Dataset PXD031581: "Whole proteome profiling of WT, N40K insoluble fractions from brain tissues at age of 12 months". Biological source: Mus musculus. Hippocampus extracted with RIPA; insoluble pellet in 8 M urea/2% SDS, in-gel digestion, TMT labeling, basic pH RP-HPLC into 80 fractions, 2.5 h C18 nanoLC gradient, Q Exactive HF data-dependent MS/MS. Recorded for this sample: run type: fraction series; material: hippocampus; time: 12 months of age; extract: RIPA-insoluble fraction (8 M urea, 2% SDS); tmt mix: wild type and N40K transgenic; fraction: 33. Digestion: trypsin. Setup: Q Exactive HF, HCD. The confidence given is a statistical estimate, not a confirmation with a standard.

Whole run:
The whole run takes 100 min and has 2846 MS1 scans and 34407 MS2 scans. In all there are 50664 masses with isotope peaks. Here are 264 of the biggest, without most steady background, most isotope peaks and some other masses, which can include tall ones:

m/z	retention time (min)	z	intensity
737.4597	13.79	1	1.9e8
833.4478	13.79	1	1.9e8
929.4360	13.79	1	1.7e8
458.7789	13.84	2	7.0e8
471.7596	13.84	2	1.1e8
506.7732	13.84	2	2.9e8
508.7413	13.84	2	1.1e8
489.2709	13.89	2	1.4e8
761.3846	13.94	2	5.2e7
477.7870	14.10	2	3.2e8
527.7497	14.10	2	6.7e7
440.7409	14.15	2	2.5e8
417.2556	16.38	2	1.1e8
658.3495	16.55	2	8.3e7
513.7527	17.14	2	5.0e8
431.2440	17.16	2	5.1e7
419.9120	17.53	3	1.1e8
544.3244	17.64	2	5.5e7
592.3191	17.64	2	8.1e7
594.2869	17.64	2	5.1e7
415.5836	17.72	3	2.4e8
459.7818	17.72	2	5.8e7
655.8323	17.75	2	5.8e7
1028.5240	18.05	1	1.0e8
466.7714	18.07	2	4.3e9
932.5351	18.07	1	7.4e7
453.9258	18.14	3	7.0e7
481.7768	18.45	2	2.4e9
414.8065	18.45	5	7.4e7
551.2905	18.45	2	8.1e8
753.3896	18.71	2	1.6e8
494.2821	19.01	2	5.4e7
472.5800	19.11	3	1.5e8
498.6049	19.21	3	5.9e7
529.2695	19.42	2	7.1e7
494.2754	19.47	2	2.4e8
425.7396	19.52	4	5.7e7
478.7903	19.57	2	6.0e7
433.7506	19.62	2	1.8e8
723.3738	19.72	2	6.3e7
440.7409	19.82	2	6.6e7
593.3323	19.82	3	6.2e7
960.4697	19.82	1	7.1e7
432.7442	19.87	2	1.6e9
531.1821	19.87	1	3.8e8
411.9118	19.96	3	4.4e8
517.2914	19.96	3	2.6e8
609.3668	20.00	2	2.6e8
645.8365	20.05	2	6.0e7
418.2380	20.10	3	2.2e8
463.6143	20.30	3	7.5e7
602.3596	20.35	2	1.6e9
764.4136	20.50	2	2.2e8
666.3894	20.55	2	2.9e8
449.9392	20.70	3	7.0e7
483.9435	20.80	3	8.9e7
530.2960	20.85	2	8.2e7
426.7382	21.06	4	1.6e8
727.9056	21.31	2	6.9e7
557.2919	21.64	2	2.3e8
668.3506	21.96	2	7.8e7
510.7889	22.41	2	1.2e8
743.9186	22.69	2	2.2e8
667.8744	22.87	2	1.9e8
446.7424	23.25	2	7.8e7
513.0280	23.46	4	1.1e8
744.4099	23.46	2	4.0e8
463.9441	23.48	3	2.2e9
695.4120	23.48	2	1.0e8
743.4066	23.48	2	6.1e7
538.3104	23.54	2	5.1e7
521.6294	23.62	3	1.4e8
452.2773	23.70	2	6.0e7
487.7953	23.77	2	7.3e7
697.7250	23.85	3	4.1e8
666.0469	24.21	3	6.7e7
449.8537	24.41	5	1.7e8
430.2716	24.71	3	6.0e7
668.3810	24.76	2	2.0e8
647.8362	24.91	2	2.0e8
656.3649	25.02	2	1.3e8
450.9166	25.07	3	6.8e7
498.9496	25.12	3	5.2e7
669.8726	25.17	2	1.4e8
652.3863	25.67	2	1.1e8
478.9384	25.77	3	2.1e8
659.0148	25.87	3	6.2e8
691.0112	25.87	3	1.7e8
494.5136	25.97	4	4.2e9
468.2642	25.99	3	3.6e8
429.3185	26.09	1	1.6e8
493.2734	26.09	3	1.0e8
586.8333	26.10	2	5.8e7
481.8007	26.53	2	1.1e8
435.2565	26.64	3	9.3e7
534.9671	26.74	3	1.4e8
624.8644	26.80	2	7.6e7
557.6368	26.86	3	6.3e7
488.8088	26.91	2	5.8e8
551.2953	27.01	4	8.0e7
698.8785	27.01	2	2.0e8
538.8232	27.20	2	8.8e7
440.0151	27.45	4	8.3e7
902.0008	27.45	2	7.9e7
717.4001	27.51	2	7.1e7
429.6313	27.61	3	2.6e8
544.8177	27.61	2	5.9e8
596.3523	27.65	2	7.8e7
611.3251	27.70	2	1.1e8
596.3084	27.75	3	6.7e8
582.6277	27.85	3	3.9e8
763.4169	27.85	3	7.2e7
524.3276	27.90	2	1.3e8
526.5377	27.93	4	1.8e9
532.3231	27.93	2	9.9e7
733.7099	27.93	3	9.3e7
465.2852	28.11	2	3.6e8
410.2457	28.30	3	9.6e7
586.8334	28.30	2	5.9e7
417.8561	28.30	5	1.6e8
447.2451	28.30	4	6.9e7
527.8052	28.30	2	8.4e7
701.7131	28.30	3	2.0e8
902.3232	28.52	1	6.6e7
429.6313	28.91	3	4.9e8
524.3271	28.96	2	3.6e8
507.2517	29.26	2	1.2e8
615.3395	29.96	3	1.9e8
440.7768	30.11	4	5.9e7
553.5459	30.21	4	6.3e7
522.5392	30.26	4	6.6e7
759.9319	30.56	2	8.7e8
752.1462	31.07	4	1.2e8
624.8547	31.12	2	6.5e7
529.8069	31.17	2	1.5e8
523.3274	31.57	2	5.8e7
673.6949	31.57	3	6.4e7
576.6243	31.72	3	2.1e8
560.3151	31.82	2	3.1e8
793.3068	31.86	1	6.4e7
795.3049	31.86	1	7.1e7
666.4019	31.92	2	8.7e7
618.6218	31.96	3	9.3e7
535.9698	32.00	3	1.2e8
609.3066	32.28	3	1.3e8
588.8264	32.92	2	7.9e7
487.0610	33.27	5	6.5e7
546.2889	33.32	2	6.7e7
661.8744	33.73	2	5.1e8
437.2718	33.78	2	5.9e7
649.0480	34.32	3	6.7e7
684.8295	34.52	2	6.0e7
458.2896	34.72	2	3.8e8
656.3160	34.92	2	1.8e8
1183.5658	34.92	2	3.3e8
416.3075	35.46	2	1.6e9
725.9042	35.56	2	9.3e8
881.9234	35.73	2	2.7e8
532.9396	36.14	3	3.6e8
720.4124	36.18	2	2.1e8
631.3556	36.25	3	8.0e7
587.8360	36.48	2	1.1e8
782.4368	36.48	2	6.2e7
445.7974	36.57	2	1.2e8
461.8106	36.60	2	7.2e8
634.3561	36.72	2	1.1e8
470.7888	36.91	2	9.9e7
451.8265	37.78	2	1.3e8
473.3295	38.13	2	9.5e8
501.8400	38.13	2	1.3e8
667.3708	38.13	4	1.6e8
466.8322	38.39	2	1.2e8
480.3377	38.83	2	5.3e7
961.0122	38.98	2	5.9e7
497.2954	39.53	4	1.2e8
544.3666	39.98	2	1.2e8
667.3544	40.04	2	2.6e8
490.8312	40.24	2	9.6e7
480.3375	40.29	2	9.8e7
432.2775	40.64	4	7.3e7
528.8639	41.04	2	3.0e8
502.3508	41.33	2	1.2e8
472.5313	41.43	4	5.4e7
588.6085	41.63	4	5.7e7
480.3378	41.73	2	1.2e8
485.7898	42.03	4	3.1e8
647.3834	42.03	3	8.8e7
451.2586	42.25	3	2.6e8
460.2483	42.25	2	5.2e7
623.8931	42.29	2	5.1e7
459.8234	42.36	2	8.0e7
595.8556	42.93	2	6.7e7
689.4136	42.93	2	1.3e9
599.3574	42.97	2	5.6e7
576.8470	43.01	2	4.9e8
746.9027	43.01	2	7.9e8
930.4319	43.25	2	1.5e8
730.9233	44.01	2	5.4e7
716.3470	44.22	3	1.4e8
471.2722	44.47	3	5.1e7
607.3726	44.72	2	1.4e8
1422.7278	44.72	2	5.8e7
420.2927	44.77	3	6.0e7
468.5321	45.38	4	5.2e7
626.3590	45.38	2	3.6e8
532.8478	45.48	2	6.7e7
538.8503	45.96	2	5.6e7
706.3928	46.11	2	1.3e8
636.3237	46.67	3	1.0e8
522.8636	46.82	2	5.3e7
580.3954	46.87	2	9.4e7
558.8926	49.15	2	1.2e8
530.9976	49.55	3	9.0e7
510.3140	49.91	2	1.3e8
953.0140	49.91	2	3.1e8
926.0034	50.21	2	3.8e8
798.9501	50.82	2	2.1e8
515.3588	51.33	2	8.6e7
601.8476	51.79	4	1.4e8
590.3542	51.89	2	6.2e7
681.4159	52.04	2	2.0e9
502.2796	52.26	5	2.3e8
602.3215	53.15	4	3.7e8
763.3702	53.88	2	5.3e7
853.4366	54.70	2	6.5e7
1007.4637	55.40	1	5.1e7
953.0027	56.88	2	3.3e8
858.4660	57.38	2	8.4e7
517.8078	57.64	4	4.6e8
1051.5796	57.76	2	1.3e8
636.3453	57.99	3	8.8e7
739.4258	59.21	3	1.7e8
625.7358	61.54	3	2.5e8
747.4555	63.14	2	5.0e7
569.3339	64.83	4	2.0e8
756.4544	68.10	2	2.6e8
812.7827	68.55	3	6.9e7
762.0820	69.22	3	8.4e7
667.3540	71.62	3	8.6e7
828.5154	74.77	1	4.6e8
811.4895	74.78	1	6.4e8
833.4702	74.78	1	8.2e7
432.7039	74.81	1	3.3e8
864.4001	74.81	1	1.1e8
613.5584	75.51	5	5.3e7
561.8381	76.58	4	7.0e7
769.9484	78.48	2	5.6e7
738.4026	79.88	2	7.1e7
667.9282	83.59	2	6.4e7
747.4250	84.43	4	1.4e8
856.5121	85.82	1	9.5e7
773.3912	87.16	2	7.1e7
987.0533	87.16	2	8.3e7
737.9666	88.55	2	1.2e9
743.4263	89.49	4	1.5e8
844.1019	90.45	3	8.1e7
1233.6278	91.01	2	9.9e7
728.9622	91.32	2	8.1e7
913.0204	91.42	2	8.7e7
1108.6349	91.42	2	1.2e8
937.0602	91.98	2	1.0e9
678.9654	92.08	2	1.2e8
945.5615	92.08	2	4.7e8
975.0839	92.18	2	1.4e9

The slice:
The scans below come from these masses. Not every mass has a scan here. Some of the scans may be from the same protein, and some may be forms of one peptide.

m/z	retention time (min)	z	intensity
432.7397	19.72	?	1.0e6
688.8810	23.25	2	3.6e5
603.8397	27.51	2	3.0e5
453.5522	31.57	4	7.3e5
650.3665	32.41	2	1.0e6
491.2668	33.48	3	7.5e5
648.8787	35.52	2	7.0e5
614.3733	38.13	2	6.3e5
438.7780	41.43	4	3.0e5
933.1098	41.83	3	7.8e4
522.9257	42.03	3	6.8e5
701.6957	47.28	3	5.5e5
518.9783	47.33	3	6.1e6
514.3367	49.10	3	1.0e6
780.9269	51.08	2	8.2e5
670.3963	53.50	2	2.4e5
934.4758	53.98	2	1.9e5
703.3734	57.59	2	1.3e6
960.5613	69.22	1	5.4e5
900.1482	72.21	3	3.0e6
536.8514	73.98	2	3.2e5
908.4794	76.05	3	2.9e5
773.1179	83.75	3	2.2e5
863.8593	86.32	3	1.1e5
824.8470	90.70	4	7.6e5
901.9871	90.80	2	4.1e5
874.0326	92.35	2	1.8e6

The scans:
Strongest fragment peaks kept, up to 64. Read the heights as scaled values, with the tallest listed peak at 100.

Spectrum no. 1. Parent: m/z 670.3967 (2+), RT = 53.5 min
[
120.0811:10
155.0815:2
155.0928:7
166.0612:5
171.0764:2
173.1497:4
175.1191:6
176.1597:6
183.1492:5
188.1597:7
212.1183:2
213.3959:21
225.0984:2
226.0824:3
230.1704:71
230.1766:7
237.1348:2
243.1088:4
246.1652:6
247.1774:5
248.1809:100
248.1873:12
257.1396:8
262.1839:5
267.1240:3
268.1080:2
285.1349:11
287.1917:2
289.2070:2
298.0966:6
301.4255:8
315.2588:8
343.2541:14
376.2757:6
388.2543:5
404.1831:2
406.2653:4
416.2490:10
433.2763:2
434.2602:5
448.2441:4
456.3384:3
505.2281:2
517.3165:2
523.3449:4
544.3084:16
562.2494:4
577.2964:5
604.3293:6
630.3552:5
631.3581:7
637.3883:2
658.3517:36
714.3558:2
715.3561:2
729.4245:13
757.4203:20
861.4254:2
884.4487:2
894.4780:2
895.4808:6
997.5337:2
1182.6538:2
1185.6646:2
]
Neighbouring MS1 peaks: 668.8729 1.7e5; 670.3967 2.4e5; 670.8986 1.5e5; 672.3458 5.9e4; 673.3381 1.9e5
Peptide call: [+229.1629]-LIC[+57.0215]SNFK[+229.1629]
Match confidence: probable
Annotation: imm F (120.0811), intact tag (230.1704), a1 (315.2588), b1 (343.2541), y1 (376.2757), b2 (456.3384), y2 (523.3449), y3 (637.3883), y5 (884.4487), y6 (997.5337)

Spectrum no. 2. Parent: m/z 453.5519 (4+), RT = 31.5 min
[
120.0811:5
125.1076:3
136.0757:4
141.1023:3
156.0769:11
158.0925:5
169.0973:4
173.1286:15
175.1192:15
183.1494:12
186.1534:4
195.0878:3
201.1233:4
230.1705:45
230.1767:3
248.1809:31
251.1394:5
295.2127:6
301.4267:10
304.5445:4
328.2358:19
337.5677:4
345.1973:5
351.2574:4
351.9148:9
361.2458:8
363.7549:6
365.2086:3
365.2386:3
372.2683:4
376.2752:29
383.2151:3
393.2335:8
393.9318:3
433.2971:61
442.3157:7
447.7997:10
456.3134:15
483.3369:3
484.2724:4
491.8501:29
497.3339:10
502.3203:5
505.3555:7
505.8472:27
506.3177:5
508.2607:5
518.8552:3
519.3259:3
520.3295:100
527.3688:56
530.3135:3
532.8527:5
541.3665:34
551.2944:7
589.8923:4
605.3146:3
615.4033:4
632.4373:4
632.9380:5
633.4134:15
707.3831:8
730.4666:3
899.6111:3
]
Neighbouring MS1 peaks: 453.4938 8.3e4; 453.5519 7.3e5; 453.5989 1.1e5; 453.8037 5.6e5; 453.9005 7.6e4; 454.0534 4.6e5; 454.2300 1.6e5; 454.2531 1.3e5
Peptide call: [+229.1629]-K[+229.1629]RPAVAPLSGK[+229.1629]
Match confidence: secure
Annotation: int. PA-CO (141.1023), int. PA (169.0973), int. LS-CO (173.1286), int. LS (201.1233), intact tag (230.1705), b4+++ (304.5445), b5+++ (337.5677), b6+++ (361.2458), b2-NH3++ (363.7549), b2++ (372.2683), y1 (376.2752), y2 (433.2971), b4-NH3++ (447.7997), b4++ (456.3134), b5-NH3++ (497.3339), y3-H2O (502.3203), b5++ (505.8472), y3 (520.3295), b6-NH3++ (532.8527), b6++ (541.3665), b7++ (589.8923), y4-H2O (615.4033), y4 (633.4134), y5 (730.4666)

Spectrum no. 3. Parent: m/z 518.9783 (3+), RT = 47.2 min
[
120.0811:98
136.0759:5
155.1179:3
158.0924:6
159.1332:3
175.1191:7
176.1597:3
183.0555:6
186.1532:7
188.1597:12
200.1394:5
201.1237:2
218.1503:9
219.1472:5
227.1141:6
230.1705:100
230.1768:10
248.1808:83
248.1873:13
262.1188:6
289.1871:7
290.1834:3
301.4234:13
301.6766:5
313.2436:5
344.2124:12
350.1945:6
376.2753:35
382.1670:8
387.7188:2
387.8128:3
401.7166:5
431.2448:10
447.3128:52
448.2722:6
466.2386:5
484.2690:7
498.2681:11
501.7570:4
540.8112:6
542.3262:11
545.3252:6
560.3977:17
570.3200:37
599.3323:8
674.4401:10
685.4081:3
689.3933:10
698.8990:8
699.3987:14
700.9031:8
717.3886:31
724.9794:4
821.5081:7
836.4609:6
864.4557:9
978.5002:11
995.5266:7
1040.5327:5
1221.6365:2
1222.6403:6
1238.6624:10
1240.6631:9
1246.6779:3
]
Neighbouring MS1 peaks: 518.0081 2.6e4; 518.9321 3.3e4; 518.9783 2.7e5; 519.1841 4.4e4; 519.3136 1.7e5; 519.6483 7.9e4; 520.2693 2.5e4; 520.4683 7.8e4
Peptide call: [+229.1629]-NSRFFNIAK[+229.1629]
Match confidence: secure
Annotation: imm F (120.0811), intact tag (230.1705), int. FN (262.1188), b1 (344.2124), y1 (376.2753), b2 (431.2448), y2 (447.3128), b6++ (498.2681), y3 (560.3977), b3-NH3 (570.3200), y4 (674.4401), b4-NH3 (717.3886), y5 (821.5081), b5-NH3 (864.4557), b6-NH3 (978.5002), b6 (995.5266)

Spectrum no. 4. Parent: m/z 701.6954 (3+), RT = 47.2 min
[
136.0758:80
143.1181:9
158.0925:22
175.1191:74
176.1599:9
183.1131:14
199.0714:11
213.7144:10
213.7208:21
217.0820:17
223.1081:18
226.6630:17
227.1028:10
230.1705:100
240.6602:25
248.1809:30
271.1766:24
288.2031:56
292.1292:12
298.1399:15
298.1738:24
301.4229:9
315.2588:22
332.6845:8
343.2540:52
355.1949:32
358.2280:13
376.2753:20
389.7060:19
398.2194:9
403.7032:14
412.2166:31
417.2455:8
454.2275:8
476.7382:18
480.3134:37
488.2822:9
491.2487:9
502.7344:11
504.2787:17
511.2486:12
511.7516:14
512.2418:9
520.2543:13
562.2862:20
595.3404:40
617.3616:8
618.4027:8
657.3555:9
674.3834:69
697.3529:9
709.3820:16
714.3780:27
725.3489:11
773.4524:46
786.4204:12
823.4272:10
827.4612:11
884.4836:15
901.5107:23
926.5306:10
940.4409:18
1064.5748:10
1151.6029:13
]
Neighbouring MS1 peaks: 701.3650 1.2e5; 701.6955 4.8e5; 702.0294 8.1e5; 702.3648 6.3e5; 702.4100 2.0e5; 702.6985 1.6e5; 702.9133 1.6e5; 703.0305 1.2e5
Peptide call: [+229.1629]-IHDNNESYQVGLSELR
Match confidence: secure
Annotation: imm Y (136.0758), y1-NH3 (158.0925), y1 (175.1191), int. ES-H2O (199.0714), int. ES (217.0820), intact tag (230.1705), b2++ (240.6602), y2-NH3 (271.1766), y2 (288.2031), int. YQ (292.1292), b3++ (298.1738), a1 (315.2588), b1 (343.2540), b4++ (355.1949), b5-NH3++ (403.7032), b5++ (412.2166), y3 (417.2455), b6++ (476.7382), b2 (480.3134), y4 (504.2787), b7-H2O++ (511.2486), b7-H2O++ isotope (511.7516), b7++ (520.2543), b3 (595.3404), y5 (617.3616), y6-NH3 (657.3555), y6 (674.3834), b4 (709.3820), y7 (773.4524), b5 (823.4272), y8-NH3 (884.4836), y8 (901.5107), y9 (1064.5748), y10 (1151.6029)

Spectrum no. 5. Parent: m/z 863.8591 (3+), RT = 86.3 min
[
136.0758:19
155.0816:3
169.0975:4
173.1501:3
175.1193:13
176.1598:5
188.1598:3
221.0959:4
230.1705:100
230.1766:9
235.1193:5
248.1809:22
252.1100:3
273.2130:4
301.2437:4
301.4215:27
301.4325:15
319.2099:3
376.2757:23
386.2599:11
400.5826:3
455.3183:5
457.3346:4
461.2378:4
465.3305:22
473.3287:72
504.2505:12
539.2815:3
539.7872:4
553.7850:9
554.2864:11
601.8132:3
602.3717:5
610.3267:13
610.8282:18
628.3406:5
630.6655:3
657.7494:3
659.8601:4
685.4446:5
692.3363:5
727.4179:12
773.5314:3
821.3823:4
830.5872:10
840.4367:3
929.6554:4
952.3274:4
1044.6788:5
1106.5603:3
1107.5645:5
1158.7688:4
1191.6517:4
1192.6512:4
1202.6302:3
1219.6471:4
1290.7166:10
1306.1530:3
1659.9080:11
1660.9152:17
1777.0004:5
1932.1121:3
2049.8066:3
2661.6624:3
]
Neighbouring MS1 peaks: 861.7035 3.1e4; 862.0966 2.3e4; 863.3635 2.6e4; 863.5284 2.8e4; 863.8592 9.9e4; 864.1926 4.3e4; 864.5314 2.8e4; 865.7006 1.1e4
Peptide call: [+229.1629]-RYC[+57.0215]PNSVLVIIDVK[+229.1629]PK[+229.1629] picked at isotope +1
Match confidence: secure
Annotation: imm Y (136.0758), intact tag (230.1705), y1 (376.2757), y2-H2O (455.3183), y4++ (465.3305), y2 (473.3287), b6++ (504.2505), b7++ (553.7850), b7++ isotope (554.2864), b8-NH3++ (601.8132), b8++ (610.3267), b8++ isotope (610.8282), b9++ (659.8601), int. IDVK[+229.1629] (685.4446), b3-NH3 (692.3363), y3 (830.5872), y4 (929.6554), y5 (1044.6788), b7 (1106.5603), b7 isotope (1107.5645), a8 (1191.6517), a8 isotope (1192.6512), b8-NH3 (1202.6302), b8 (1219.6471), b12 (1659.9080), b12 isotope (1660.9152)

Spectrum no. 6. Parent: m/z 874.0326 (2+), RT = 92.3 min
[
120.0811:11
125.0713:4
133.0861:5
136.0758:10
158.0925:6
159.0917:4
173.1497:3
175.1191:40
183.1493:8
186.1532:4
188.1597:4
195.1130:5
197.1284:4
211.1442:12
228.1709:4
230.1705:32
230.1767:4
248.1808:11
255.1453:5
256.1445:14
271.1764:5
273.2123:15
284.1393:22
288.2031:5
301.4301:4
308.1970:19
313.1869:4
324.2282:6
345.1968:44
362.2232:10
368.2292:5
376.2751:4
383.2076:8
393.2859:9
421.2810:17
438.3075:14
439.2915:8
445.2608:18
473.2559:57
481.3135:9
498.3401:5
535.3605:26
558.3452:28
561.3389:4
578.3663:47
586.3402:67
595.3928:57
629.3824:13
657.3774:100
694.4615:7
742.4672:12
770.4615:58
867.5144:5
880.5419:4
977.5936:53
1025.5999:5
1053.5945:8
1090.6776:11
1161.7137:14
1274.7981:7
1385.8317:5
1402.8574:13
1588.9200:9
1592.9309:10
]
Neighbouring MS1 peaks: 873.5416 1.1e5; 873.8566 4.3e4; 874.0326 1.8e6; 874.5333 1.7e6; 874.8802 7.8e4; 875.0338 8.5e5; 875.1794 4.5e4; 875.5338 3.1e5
Peptide call: [+229.1629]-DQLALPWVPPLLR
Match confidence: secure
Annotation: y1-NH3 (158.0925), imm W (159.0917), y1 (175.1191), int. LP-CO (183.1493), int. PP (195.1130), int. VP (197.1284), int. LP (211.1442), intact tag (230.1705), int. PW-CO (256.1445), y2-NH3 (271.1764), int. PW (284.1393), y2 (288.2031), int. PPL (308.1970), int. QLA (313.1869), int. PLL (324.2282), b1 (345.1968), int. PWV (383.2076), int. PPLL (421.2810), a2 (445.2608), b2 (473.2559), y4-NH3 (481.3135), y4 (498.3401), a3 (558.3452), y5-NH3 (578.3663), b3 (586.3402), y5 (595.3928), a4 (629.3824), b4 (657.3774), y6 (694.4615), a5 (742.4672), b5 (770.4615), b6 (867.5144), y7 (880.5419), y8 (977.5936), a7 (1025.5999), b7 (1053.5945), y9 (1090.6776), y10 (1161.7137), y11 (1274.7981), y12-NH3 (1385.8317), y12 (1402.8574)

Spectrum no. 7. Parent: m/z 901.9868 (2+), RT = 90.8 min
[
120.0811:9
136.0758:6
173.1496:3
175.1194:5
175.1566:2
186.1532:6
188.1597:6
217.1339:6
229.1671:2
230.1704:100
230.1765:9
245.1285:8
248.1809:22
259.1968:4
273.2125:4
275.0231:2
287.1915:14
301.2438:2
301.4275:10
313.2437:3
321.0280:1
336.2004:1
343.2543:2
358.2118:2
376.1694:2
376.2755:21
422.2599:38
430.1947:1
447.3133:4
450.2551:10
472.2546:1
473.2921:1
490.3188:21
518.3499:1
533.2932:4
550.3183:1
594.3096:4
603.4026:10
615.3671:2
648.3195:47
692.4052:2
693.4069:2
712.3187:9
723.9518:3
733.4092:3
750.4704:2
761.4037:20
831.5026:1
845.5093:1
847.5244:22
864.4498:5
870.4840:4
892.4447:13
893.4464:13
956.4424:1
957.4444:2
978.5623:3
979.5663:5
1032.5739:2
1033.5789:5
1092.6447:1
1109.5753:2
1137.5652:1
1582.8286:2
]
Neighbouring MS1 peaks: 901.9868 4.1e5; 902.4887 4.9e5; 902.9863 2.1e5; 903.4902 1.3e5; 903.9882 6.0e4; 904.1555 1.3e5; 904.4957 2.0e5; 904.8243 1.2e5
Peptide call: [+229.1629]-GYM[+15.9949]DLMPFINK[+229.1629]
Match confidence: secure
Annotation: imm F (120.0811), imm Y (136.0758), intact tag (230.1704), a1 (259.1968), b1 (287.1915), int. PFI (358.2118), int. MPF (376.1694), y1 (376.2755), a2 (422.2599), b2 (450.2551), int. PFIN (472.2546), y2-NH3 (473.2921), y2 (490.3188), b3-CH4SO (533.2932), y3 (603.4026), b4-CH4SO (648.3195), b4 (712.3187), y4 (750.4704), b5-CH4SO (761.4037), y5 (847.5244), b6-CH4SO (892.4447), b6-CH4SO isotope (893.4464), b6 (956.4424), y6 (978.5623)

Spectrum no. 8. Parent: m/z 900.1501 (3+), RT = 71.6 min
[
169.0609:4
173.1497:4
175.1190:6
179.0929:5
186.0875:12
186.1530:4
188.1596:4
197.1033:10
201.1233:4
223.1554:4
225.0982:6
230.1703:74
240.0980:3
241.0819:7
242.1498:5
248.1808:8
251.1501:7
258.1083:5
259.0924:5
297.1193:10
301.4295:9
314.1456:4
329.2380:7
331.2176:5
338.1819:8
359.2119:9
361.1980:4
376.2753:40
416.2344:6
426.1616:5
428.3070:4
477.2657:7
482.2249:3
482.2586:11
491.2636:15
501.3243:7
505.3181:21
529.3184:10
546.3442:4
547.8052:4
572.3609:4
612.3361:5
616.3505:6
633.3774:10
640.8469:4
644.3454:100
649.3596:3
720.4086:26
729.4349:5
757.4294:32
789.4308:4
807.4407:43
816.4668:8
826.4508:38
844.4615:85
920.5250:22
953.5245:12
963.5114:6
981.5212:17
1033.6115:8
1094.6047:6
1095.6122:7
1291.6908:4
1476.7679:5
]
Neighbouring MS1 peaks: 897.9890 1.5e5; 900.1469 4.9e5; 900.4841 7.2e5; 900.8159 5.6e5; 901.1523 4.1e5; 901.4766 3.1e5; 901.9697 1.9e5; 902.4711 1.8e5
Peptide call: [+229.1629]-EGLDISHLQGQEELLSSQEK[+229.1629]
Match confidence: secure
Annotation: int. QG (186.0875), int. SH-CO (197.1033), int. IS (201.1233), int. HL-CO (223.1554), int. SH (225.0982), intact tag (230.1703), int. QE-H2O (240.0980), int. EE-H2O (241.0819), int. LQ (242.1498), int. HL (251.1501), int. QE (258.1083), int. EE (259.0924), int. QGQ (314.1456), a1 (331.2176), int. ISH (338.1819), b1 (359.2119), y1 (376.2753), b2 (416.2344), b7-H2O++ (482.2586), b7++ (491.2636), a3 (501.3243), y2 (505.3181), b3 (529.3184), b8++ (547.8052), y3-NH3 (616.3505), y3 (633.3774), b4 (644.3454), y4 (720.4086), a5 (729.4349), b5 (757.4294), y5-H2O (789.4308), y5 (807.4407), a6 (816.4668), b6-H2O (826.4508), b6 (844.4615), y6 (920.5250), a7 (953.5245), b7-H2O (963.5114), b7 (981.5212), y7 (1033.6115), b8 (1094.6047), b8 isotope (1095.6122), y9 (1291.6908), y11 (1476.7679)

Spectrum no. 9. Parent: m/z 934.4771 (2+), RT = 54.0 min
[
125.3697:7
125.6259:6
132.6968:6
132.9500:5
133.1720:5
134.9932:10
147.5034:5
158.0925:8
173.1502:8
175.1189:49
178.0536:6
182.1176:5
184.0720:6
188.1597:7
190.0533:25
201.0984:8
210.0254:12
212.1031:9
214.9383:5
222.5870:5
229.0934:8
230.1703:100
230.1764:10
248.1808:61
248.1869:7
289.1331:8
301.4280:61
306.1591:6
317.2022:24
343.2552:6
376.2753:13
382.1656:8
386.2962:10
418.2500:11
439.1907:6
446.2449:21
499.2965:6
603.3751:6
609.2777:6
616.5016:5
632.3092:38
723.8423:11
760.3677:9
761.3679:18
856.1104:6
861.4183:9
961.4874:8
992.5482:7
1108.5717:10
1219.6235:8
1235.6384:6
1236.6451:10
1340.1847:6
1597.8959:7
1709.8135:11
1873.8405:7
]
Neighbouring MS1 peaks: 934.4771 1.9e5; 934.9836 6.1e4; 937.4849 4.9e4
Peptide call: [+229.1629]-SEADQTVSTINSVMR picked at isotope +1
Match confidence: secure
Annotation: y1-NH3 (158.0925), y1 (175.1189), intact tag (230.1703), y2-NH3 (289.1331), y2 (306.1591), b1 (317.2022), a2 (418.2500), b2 (446.2449), b4 (632.3092), b5 (760.3677), b5 isotope (761.3679), b6 (861.4183), y11 (1235.6384), y11 isotope (1236.6451)

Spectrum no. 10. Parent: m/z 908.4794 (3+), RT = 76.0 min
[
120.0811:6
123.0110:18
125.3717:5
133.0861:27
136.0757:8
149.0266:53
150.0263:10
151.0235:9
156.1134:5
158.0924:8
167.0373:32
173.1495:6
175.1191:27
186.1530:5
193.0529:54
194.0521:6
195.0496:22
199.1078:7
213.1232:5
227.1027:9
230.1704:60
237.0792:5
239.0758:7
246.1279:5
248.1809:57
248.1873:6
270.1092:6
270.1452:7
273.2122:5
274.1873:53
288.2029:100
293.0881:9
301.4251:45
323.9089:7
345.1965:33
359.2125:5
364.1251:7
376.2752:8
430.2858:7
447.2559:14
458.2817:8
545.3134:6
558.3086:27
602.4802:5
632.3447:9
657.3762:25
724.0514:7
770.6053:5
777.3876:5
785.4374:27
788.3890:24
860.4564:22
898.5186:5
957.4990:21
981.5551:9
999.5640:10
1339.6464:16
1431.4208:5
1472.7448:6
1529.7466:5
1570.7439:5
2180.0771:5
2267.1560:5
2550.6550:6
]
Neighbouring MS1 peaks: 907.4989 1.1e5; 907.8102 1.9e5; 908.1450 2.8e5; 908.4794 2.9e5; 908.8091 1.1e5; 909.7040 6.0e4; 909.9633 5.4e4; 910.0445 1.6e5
Peptide call: [+229.1629]-EAQVQLTVHFPPEVEPSSQDVR picked at isotope +2
Match confidence: probable
Annotation: imm F (120.0811), y1-NH3 (158.0924), y1 (175.1191), intact tag (230.1704), y2 (274.1873), b1 (359.2125), b3 (558.3086), b4 (657.3762), b5 (785.4374), y7 (788.3890), b6 (898.5186), b7-H2O (981.5551), b7 (999.5640), y12 (1339.6464)

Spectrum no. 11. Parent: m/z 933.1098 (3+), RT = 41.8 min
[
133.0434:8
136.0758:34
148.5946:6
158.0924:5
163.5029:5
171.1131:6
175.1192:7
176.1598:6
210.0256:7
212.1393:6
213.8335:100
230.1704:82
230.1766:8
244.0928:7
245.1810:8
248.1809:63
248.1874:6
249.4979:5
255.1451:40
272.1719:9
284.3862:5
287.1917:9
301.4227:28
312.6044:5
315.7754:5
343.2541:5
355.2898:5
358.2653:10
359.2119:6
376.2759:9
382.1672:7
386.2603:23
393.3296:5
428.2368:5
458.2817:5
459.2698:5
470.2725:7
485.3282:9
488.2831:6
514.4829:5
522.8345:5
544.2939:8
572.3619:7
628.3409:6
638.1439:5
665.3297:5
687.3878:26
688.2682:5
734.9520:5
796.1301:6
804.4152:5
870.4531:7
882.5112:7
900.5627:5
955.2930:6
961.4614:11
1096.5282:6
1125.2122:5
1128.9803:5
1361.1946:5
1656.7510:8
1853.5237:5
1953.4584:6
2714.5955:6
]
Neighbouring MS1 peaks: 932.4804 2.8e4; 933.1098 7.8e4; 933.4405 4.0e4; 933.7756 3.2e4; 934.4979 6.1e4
Peptide call: [+229.1629]-GVVSDNC[+57.0215]YPFSGREQN[+0.9840]EASPTPR
Match confidence: uncertain
Other contenders: [+229.1629]-GVVSDNC[+57.0215]YPFSGREQ[+0.9840]NEASPTPR (outside chance); [+229.1629]-GVVSDNC[+57.0215]YPFSGREQNEASPTPR picked at isotope +1 (outside chance)
Annotation (top candidate): imm C(cam) (133.0434), imm Y (136.0758), y1-NH3 (158.0924), y1 (175.1192), intact tag (230.1704), y2-NH3 (255.1451), y2 (272.1719), b1 (287.1917), a2 (358.2653), b2 (386.2603), y4 (470.2725), b3 (485.3282), b4 (572.3619), y6 (628.3409), b5 (687.3878), b7 (961.4614), y15-NH3 (1656.7510)

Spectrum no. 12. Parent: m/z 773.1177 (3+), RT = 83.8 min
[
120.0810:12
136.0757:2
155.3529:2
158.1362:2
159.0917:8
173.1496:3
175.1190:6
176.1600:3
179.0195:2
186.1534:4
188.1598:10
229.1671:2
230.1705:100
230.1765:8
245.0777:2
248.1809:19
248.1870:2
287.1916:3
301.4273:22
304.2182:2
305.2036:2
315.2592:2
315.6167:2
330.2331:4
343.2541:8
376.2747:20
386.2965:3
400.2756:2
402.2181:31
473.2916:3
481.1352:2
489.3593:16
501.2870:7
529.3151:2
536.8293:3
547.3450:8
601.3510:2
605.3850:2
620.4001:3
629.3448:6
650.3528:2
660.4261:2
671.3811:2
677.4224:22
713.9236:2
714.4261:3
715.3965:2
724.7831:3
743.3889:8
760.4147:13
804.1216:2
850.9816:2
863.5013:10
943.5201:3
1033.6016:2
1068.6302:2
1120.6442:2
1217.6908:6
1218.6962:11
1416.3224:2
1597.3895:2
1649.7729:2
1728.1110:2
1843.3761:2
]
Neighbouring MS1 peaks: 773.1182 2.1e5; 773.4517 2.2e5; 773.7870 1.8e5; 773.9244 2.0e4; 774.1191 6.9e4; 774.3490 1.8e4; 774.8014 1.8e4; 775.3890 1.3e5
Peptide call: [+229.1629]-GDVQNK[+229.1629]PSGLWGMLK[+229.1629]
Match confidence: secure
Annotation: imm W (159.0917), intact tag (230.1705), b1 (287.1916), y1 (376.2747), b2 (402.2181), a3 (473.2916), y2 (489.3593), b3 (501.2870), a4 (601.3510), y3 (620.4001), b4 (629.3448), b9++ (671.3811), y4 (677.4224), a5 (715.3965), b5 (743.3889), y5 (863.5013), y7 (1033.6016), y8 (1120.6442), y9 (1217.6908)

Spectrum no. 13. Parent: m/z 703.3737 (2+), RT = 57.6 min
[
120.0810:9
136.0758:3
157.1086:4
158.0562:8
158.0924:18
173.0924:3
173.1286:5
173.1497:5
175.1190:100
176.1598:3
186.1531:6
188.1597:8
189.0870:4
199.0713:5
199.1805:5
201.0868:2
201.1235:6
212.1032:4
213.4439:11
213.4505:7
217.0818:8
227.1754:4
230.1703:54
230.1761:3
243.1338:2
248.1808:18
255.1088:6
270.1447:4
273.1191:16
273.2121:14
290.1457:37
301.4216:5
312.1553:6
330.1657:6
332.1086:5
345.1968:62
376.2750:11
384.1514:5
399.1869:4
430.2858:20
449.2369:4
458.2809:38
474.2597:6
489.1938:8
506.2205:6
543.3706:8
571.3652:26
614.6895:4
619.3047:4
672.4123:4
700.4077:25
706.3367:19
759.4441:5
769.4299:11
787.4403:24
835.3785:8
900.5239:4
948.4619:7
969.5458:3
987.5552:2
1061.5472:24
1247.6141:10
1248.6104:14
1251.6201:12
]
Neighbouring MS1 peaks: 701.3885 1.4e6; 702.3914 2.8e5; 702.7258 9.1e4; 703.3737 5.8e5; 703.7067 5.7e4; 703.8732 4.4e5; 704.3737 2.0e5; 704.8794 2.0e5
Peptide call: [+229.1629]-DLIESLSEDR
Match confidence: secure
Annotation: y1-H2O (157.1086), y1-NH3 (158.0924), int. SL-CO (173.1286), y1 (175.1190), int. ES-CO (189.0870), int. ES-H2O (199.0713), int. LI-CO (199.1805), int. SL (201.1235), int. ES (217.0818), int. LI (227.1754), intact tag (230.1703), int. IE (243.1338), y2-NH3 (273.1191), y2 (290.1457), int. IES-H2O (312.1553), int. IES (330.1657), int. SED (332.1086), b1 (345.1968), a2 (430.2858), b2 (458.2809), y4-NH3 (489.1938), y4 (506.2205), a3 (543.3706), b3 (571.3652), y5 (619.3047), a4 (672.4123), b4 (700.4077), y6 (706.3367), a5 (759.4441), b5-H2O (769.4299), b5 (787.4403), y7 (835.3785), b6 (900.5239), y8 (948.4619), b7-H2O (969.5458), b7 (987.5552), y9 (1061.5472)

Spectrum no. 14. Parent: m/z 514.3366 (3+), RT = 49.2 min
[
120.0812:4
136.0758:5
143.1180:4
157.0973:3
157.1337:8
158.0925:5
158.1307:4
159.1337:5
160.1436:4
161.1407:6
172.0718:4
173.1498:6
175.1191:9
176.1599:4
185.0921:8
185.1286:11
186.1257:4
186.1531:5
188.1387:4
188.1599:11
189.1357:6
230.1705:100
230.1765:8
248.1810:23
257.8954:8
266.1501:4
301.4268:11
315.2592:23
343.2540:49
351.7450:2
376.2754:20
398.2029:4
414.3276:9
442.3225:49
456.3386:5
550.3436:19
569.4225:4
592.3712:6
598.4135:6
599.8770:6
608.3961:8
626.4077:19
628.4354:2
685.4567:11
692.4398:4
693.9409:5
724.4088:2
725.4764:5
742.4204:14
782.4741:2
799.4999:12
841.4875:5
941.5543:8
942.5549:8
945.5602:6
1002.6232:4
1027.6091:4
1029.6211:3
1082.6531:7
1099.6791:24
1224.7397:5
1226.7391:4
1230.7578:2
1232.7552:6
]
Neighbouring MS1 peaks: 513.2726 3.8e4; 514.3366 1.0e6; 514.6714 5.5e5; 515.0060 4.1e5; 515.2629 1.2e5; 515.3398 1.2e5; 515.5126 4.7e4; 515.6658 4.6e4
Peptide call: [+229.1629]-LVPSVNGIRK[+229.1629]
Match confidence: secure
Annotation: int. PS-CO (157.0973), int. NG (172.0718), int. PS (185.0921), intact tag (230.1705), a1 (315.2592), b1 (343.2540), y4++ (351.7450), y1 (376.2754), int. PSVN (398.2029), a2 (414.3276), b2 (442.3225), y8++ (550.3436), a4 (598.4135), y9++ (599.8770), b4-H2O (608.3961), b4 (626.4077), y3-NH3 (628.4354), y4-NH3 (685.4567), b5 (725.4764), y5-NH3 (799.4999), y7 (1002.6232), y8-NH3 (1082.6531), y8 (1099.6791)

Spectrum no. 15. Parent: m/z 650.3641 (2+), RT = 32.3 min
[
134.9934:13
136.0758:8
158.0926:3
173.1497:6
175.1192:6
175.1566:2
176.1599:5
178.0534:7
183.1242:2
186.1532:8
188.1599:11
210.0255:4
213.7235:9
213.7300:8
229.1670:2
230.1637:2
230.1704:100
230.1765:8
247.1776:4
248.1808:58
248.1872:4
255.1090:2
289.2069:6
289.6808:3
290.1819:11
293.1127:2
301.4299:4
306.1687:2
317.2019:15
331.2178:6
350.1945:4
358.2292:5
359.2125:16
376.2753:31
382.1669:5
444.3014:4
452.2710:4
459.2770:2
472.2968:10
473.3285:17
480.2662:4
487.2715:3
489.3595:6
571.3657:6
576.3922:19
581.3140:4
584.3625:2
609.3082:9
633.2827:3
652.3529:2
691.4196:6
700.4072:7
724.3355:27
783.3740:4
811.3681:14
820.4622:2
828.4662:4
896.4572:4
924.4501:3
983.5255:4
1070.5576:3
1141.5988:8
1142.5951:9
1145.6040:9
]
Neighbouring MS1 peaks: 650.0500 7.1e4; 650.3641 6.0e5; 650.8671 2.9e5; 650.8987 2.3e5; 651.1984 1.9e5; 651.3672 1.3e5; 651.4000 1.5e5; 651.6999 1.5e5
Peptide call: [+229.1629]-SYEDSIK[+229.1629]
Match confidence: secure
Annotation: imm Y (136.0758), intact tag (230.1704), a1 (289.2069), b1 (317.2019), y1 (376.2753), a2 (452.2710), b2 (480.2662), y2 (489.3595), y3 (576.3922), a3 (581.3140), b3 (609.3082), y4 (691.4196), b4 (724.3355), a5 (783.3740), b5 (811.3681), y5 (820.4622), a6 (896.4572), b6 (924.4501), y6 (983.5255)

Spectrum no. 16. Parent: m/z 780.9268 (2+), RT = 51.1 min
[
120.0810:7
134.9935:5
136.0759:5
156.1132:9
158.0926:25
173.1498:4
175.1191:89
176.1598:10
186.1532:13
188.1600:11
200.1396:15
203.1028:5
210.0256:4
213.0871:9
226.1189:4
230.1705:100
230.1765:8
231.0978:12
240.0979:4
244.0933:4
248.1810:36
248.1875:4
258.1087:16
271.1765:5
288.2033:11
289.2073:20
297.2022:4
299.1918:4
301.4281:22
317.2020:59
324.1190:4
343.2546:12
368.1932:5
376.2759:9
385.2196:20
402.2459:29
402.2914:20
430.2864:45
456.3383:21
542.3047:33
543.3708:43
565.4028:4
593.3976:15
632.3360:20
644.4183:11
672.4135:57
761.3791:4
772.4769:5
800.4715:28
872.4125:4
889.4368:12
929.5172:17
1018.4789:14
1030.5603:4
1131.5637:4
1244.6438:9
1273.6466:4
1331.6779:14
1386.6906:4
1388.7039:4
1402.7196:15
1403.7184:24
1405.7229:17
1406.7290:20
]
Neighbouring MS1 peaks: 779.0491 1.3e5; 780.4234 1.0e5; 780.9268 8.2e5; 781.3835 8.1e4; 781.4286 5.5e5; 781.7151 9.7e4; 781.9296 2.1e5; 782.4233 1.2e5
Peptide call: [+229.1629]-SLLEQETENLR
Match confidence: secure
Annotation: y1-NH3 (158.0926), y1 (175.1191), int. ET-CO (203.1028), int. ET-H2O (213.0871), intact tag (230.1705), int. ET (231.0978), int. EQ-H2O (240.0979), int. EN (244.0933), int. EQ (258.1087), y2-NH3 (271.1765), y2 (288.2033), a1 (289.2073), b1 (317.2020), y3-NH3 (385.2196), y3 (402.2459), a2 (402.2914), b2 (430.2864), b3 (543.3708), y5 (632.3360), a4 (644.4183), b4 (672.4135), y6 (761.3791), a5 (772.4769), b5 (800.4715), y7-NH3 (872.4125), y7 (889.4368), b6 (929.5172), y8 (1018.4789), b7 (1030.5603), y9 (1131.5637), y10 (1244.6438), b9 (1273.6466)

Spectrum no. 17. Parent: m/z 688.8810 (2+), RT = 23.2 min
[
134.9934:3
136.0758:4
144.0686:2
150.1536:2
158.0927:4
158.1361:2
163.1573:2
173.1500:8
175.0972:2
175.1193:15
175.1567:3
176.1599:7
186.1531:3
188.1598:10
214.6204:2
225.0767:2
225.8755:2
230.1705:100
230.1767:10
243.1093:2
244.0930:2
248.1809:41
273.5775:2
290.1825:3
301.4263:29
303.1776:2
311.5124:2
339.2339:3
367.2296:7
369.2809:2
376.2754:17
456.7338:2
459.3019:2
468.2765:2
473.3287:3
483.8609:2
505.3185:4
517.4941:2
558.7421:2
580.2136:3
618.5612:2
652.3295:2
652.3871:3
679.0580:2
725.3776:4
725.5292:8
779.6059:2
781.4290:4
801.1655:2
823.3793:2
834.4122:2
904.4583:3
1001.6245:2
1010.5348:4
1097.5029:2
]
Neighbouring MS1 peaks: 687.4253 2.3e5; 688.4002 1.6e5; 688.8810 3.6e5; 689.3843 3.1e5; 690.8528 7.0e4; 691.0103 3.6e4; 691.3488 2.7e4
Peptide call: [+229.1629]-HTQEFEK[+229.1629]
Match confidence: probable
Annotation: intact tag (230.1705), a1 (339.2339), b1 (367.2296), y1 (376.2754), b2 (468.2765), y2 (505.3185), y3 (652.3871), b4 (725.3776), y4 (781.4290), y6 (1010.5348)

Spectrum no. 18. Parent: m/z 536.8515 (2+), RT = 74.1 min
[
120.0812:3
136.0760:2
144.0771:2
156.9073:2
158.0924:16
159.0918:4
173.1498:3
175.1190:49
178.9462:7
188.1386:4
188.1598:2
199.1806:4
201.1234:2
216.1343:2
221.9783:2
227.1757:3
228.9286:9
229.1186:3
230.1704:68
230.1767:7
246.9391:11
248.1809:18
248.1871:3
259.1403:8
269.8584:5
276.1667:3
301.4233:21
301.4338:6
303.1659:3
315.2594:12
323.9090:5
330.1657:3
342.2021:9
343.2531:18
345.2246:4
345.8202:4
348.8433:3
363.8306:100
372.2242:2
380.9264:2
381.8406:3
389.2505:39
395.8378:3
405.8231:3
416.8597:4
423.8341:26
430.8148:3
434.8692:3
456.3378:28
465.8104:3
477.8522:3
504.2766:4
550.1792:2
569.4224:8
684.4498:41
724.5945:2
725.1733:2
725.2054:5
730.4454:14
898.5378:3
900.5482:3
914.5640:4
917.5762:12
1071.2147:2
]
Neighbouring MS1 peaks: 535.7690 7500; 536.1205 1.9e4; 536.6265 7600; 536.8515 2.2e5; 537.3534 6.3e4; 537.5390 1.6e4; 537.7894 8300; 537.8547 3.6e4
Peptide call: [+229.1629]-ILIDLTR
Match confidence: probable
Other contenders: [+229.1629]-ILLDLTR (outside chance)
Annotation (top candidate): y1-NH3 (158.0924), y1 (175.1190), intact tag (230.1704), y2-NH3 (259.1403), y2 (276.1667), a1 (315.2594), int. DLT (330.1657), int. LID (342.2021), b1 (343.2531), y3-NH3 (372.2242), y3 (389.2505), b2 (456.3378), y4 (504.2766), b3 (569.4224), b4 (684.4498), y6 (730.4454)

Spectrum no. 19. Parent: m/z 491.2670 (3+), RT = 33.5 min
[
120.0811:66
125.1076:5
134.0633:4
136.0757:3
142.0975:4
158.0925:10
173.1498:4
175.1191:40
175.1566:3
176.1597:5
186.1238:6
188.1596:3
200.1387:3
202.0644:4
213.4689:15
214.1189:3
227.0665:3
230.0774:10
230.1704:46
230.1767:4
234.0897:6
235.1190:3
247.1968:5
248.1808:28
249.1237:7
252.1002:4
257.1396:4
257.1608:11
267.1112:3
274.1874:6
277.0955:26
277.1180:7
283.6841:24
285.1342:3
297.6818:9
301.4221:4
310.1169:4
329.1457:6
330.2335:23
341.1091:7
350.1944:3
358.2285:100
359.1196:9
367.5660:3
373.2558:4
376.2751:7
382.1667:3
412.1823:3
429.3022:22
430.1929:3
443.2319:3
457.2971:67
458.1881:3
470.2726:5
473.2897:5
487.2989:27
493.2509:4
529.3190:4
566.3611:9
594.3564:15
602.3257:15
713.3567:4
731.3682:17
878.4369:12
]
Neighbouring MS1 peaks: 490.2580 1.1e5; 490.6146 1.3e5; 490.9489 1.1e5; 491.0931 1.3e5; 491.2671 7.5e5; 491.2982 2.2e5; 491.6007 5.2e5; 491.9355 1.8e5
Peptide call: [+229.1629]-QVHFEDNVVR
Match confidence: secure
Annotation: imm F (120.0811), y1-NH3 (158.0925), y1 (175.1191), int. NV-CO (186.1238), int. NV (214.1189), int. DN (230.0774), intact tag (230.1704), int. FE-CO (249.1237), int. HF-CO (257.1396), y2-NH3 (257.1608), y2 (274.1874), int. FE (277.1180), int. HF (285.1342), b3++ (297.6818), int. DNV (329.1457), a1 (330.2335), int. EDN-H2O (341.1091), b1 (358.2285), int. EDN (359.1196), y3 (373.2558), a2 (429.3022), b2 (457.2971), int. EDNV (458.1881), y4-NH3 (470.2726), y4 (487.2989), b6++ (493.2509), a3 (566.3611), b3 (594.3564), y5 (602.3257), y6-H2O (713.3567), y6 (731.3682), y7 (878.4369)

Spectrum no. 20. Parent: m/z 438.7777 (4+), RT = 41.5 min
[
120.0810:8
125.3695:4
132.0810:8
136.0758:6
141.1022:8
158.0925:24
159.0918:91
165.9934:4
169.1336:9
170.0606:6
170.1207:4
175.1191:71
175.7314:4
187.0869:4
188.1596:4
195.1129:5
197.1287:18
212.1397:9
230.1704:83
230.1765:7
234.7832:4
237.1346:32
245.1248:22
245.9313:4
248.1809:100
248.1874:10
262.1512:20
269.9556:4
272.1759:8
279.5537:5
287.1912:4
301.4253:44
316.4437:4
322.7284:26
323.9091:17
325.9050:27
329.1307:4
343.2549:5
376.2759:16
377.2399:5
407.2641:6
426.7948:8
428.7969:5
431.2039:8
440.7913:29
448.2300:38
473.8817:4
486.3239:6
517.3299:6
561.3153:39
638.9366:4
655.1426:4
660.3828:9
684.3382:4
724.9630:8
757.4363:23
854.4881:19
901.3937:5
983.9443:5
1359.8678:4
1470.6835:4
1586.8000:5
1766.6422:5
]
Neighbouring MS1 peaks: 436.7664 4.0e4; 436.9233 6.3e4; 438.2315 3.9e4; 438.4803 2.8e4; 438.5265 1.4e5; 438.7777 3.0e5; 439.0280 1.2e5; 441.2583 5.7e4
Peptide call: [+229.1629]-GK[+229.1629]PRPPVLWSR picked at isotope +1
Match confidence: secure
Annotation: y1-NH3 (158.0925), imm W (159.0918), int. PV-CO (169.1336), y1 (175.1191), int. PP (195.1129), int. PV (197.1287), intact tag (230.1704), y2-NH3 (245.1248), y2 (262.1512), b1 (287.1912), b2++ (322.7284), int. PPVL (407.2641), y3-NH3 (431.2039), b4-NH3++ (440.7913), y3 (448.2300), y4 (561.3153), y5 (660.3828), y6 (757.4363), y7 (854.4881)

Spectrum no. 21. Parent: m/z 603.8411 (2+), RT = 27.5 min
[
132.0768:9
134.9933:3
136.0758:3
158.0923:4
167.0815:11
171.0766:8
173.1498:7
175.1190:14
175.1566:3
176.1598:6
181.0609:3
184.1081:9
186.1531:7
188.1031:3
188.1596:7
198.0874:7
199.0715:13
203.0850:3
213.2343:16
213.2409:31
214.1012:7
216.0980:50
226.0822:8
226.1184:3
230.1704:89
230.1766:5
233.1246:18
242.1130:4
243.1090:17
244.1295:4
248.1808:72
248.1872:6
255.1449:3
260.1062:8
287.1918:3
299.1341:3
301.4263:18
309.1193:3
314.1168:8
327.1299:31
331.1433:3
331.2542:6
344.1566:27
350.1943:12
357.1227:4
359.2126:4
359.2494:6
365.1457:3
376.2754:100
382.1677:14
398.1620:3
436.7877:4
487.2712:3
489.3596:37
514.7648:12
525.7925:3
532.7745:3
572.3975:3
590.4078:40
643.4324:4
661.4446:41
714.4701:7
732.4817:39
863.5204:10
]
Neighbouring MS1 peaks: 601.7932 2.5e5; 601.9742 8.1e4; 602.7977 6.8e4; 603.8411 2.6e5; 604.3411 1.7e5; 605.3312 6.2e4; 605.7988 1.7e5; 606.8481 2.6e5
Peptide call: TNQMAATIK[+229.1629]
Match confidence: secure
Annotation: a2 (188.1031), b2-H2O (198.0874), b2-NH3 (199.0715), int. MA (203.0850), b2 (216.0980), int. AAT-H2O (226.1184), intact tag (230.1704), int. NQ (243.1090), int. AAT (244.1295), int. QM (260.1062), b3-NH3 (327.1299), int. QMA (331.1433), b3 (344.1566), y1-NH3 (359.2494), y1 (376.2754), y2 (489.3596), y3-H2O (572.3975), y3 (590.4078), y4-H2O (643.4324), y4 (661.4446), y5-H2O (714.4701), y5 (732.4817), y6 (863.5204)

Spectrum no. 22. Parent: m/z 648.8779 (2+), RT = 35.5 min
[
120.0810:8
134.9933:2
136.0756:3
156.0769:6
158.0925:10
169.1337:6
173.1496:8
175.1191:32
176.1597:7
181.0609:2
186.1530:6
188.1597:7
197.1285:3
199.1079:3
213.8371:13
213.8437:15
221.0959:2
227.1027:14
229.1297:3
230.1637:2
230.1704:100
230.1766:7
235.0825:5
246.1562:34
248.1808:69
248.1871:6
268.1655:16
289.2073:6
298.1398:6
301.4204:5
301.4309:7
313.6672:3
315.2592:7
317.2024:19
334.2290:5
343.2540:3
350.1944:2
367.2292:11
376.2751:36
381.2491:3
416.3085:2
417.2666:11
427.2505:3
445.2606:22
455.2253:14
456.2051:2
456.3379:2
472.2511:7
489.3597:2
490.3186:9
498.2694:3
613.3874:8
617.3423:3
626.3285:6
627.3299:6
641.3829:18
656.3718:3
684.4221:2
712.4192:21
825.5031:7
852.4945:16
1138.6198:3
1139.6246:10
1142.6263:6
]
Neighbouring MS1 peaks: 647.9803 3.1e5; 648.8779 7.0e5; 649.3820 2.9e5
Peptide call: [+229.1629]-SQPVALPEAR
Match confidence: secure
Annotation: y1-NH3 (158.0925), y1 (175.1191), y2-NH3 (229.1297), intact tag (230.1704), y2 (246.1562), int. PVA (268.1655), a1 (289.2073), int. PEA (298.1398), b1 (317.2024), int. PVAL (381.2491), a2 (417.2666), b2-H2O (427.2505), b2 (445.2606), y4-NH3 (455.2253), y4 (472.2511), a4 (613.3874), b4 (641.3829), y6 (656.3718), a5 (684.4221), b5 (712.4192), b6 (825.5031), y8 (852.4945)

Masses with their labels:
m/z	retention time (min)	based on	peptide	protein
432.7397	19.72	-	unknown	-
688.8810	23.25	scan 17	[+229.1629]-HTQEFEK[+229.1629]	Rb1cc1
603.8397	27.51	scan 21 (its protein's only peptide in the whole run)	TNQMAATIK[+229.1629]	Rufy3 (rests on one peptide)
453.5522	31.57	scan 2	[+229.1629]-K[+229.1629]RPAVAPLSGK[+229.1629]	Mical3
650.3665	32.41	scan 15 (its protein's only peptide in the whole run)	[+229.1629]-SYEDSIK[+229.1629]	Rpa1 (rests on one peptide)
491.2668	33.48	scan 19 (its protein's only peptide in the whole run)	[+229.1629]-QVHFEDNVVR	Tmem72 (rests on one peptide)
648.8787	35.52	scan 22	[+229.1629]-SQPVALPEAR	Mical3
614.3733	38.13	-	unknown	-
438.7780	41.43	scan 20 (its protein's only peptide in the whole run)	[+229.1629]-GK[+229.1629]PRPPVLWSR picked at isotope +1	Mdga1 (rests on one peptide)
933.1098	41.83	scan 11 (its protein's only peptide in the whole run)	[+229.1629]-GVVSDNC[+57.0215]YPFSGREQN[+0.9840]EASPTPR (uncertain)	Tinagl1 (rests on one peptide)
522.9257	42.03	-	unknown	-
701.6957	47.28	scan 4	[+229.1629]-IHDNNESYQVGLSELR	Rb1cc1
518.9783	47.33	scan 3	[+229.1629]-NSRFFNIAK[+229.1629]	Nfasc
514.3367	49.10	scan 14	[+229.1629]-LVPSVNGIRK[+229.1629]	Mthfd1
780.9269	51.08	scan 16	[+229.1629]-SLLEQETENLR	Rb1cc1
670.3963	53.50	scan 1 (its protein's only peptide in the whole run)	[+229.1629]-LIC[+57.0215]SNFK[+229.1629]	Mtmr10 (rests on one peptide)
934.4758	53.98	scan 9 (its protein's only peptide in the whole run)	[+229.1629]-SEADQTVSTINSVMR picked at isotope +1	Zc3h12c (rests on one peptide)
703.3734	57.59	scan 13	[+229.1629]-DLIESLSEDR	Rb1cc1
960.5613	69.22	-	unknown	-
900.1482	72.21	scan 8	[+229.1629]-EGLDISHLQGQEELLSSQEK[+229.1629]	Slc12a2
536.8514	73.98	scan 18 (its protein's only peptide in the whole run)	[+229.1629]-ILIDLTR	Hkdc1 (rests on one peptide)
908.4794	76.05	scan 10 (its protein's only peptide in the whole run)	[+229.1629]-EAQVQLTVHFPPEVEPSSQDVR picked at isotope +2	Mdga1 (rests on one peptide)
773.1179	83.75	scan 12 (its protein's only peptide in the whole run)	[+229.1629]-GDVQNK[+229.1629]PSGLWGMLK[+229.1629]	Gpr89 (rests on one peptide)
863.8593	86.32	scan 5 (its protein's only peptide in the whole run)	[+229.1629]-RYC[+57.0215]PNSVLVIIDVK[+229.1629]PK[+229.1629] picked at isotope +1	Psmd7 (rests on one peptide)
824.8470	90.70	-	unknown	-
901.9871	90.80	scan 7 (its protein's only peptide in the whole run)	[+229.1629]-GYM[+15.9949]DLMPFINK[+229.1629]	Txnl1 (rests on one peptide)
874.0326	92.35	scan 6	[+229.1629]-DQLALPWVPPLLR	Ccdc22

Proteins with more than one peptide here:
- Scans 2 and 22: 2 peptides of [F-actin]-monooxygenase MICAL3 (Mical3, Q8CJ19). These scans cover residues 829-839 and 1220-1229 of its 1993 residues.
- Scans 4, 13, 16 and 17: 4 peptides of RB1-inducible coiled-coil protein 1 (Rb1cc1, Q9ESK9). These scans cover residues 995-1001, 1087-1097, 1107-1122 and 1362-1371 of its 1588 residues.
- Scans 10 and 20: 2 peptides of MAM domain-containing glycosylphosphatidylinositol anchor protein 1 (Mdga1, Q0PMG2). These scans cover residues 467-477 and 528-549 of its 956 residues.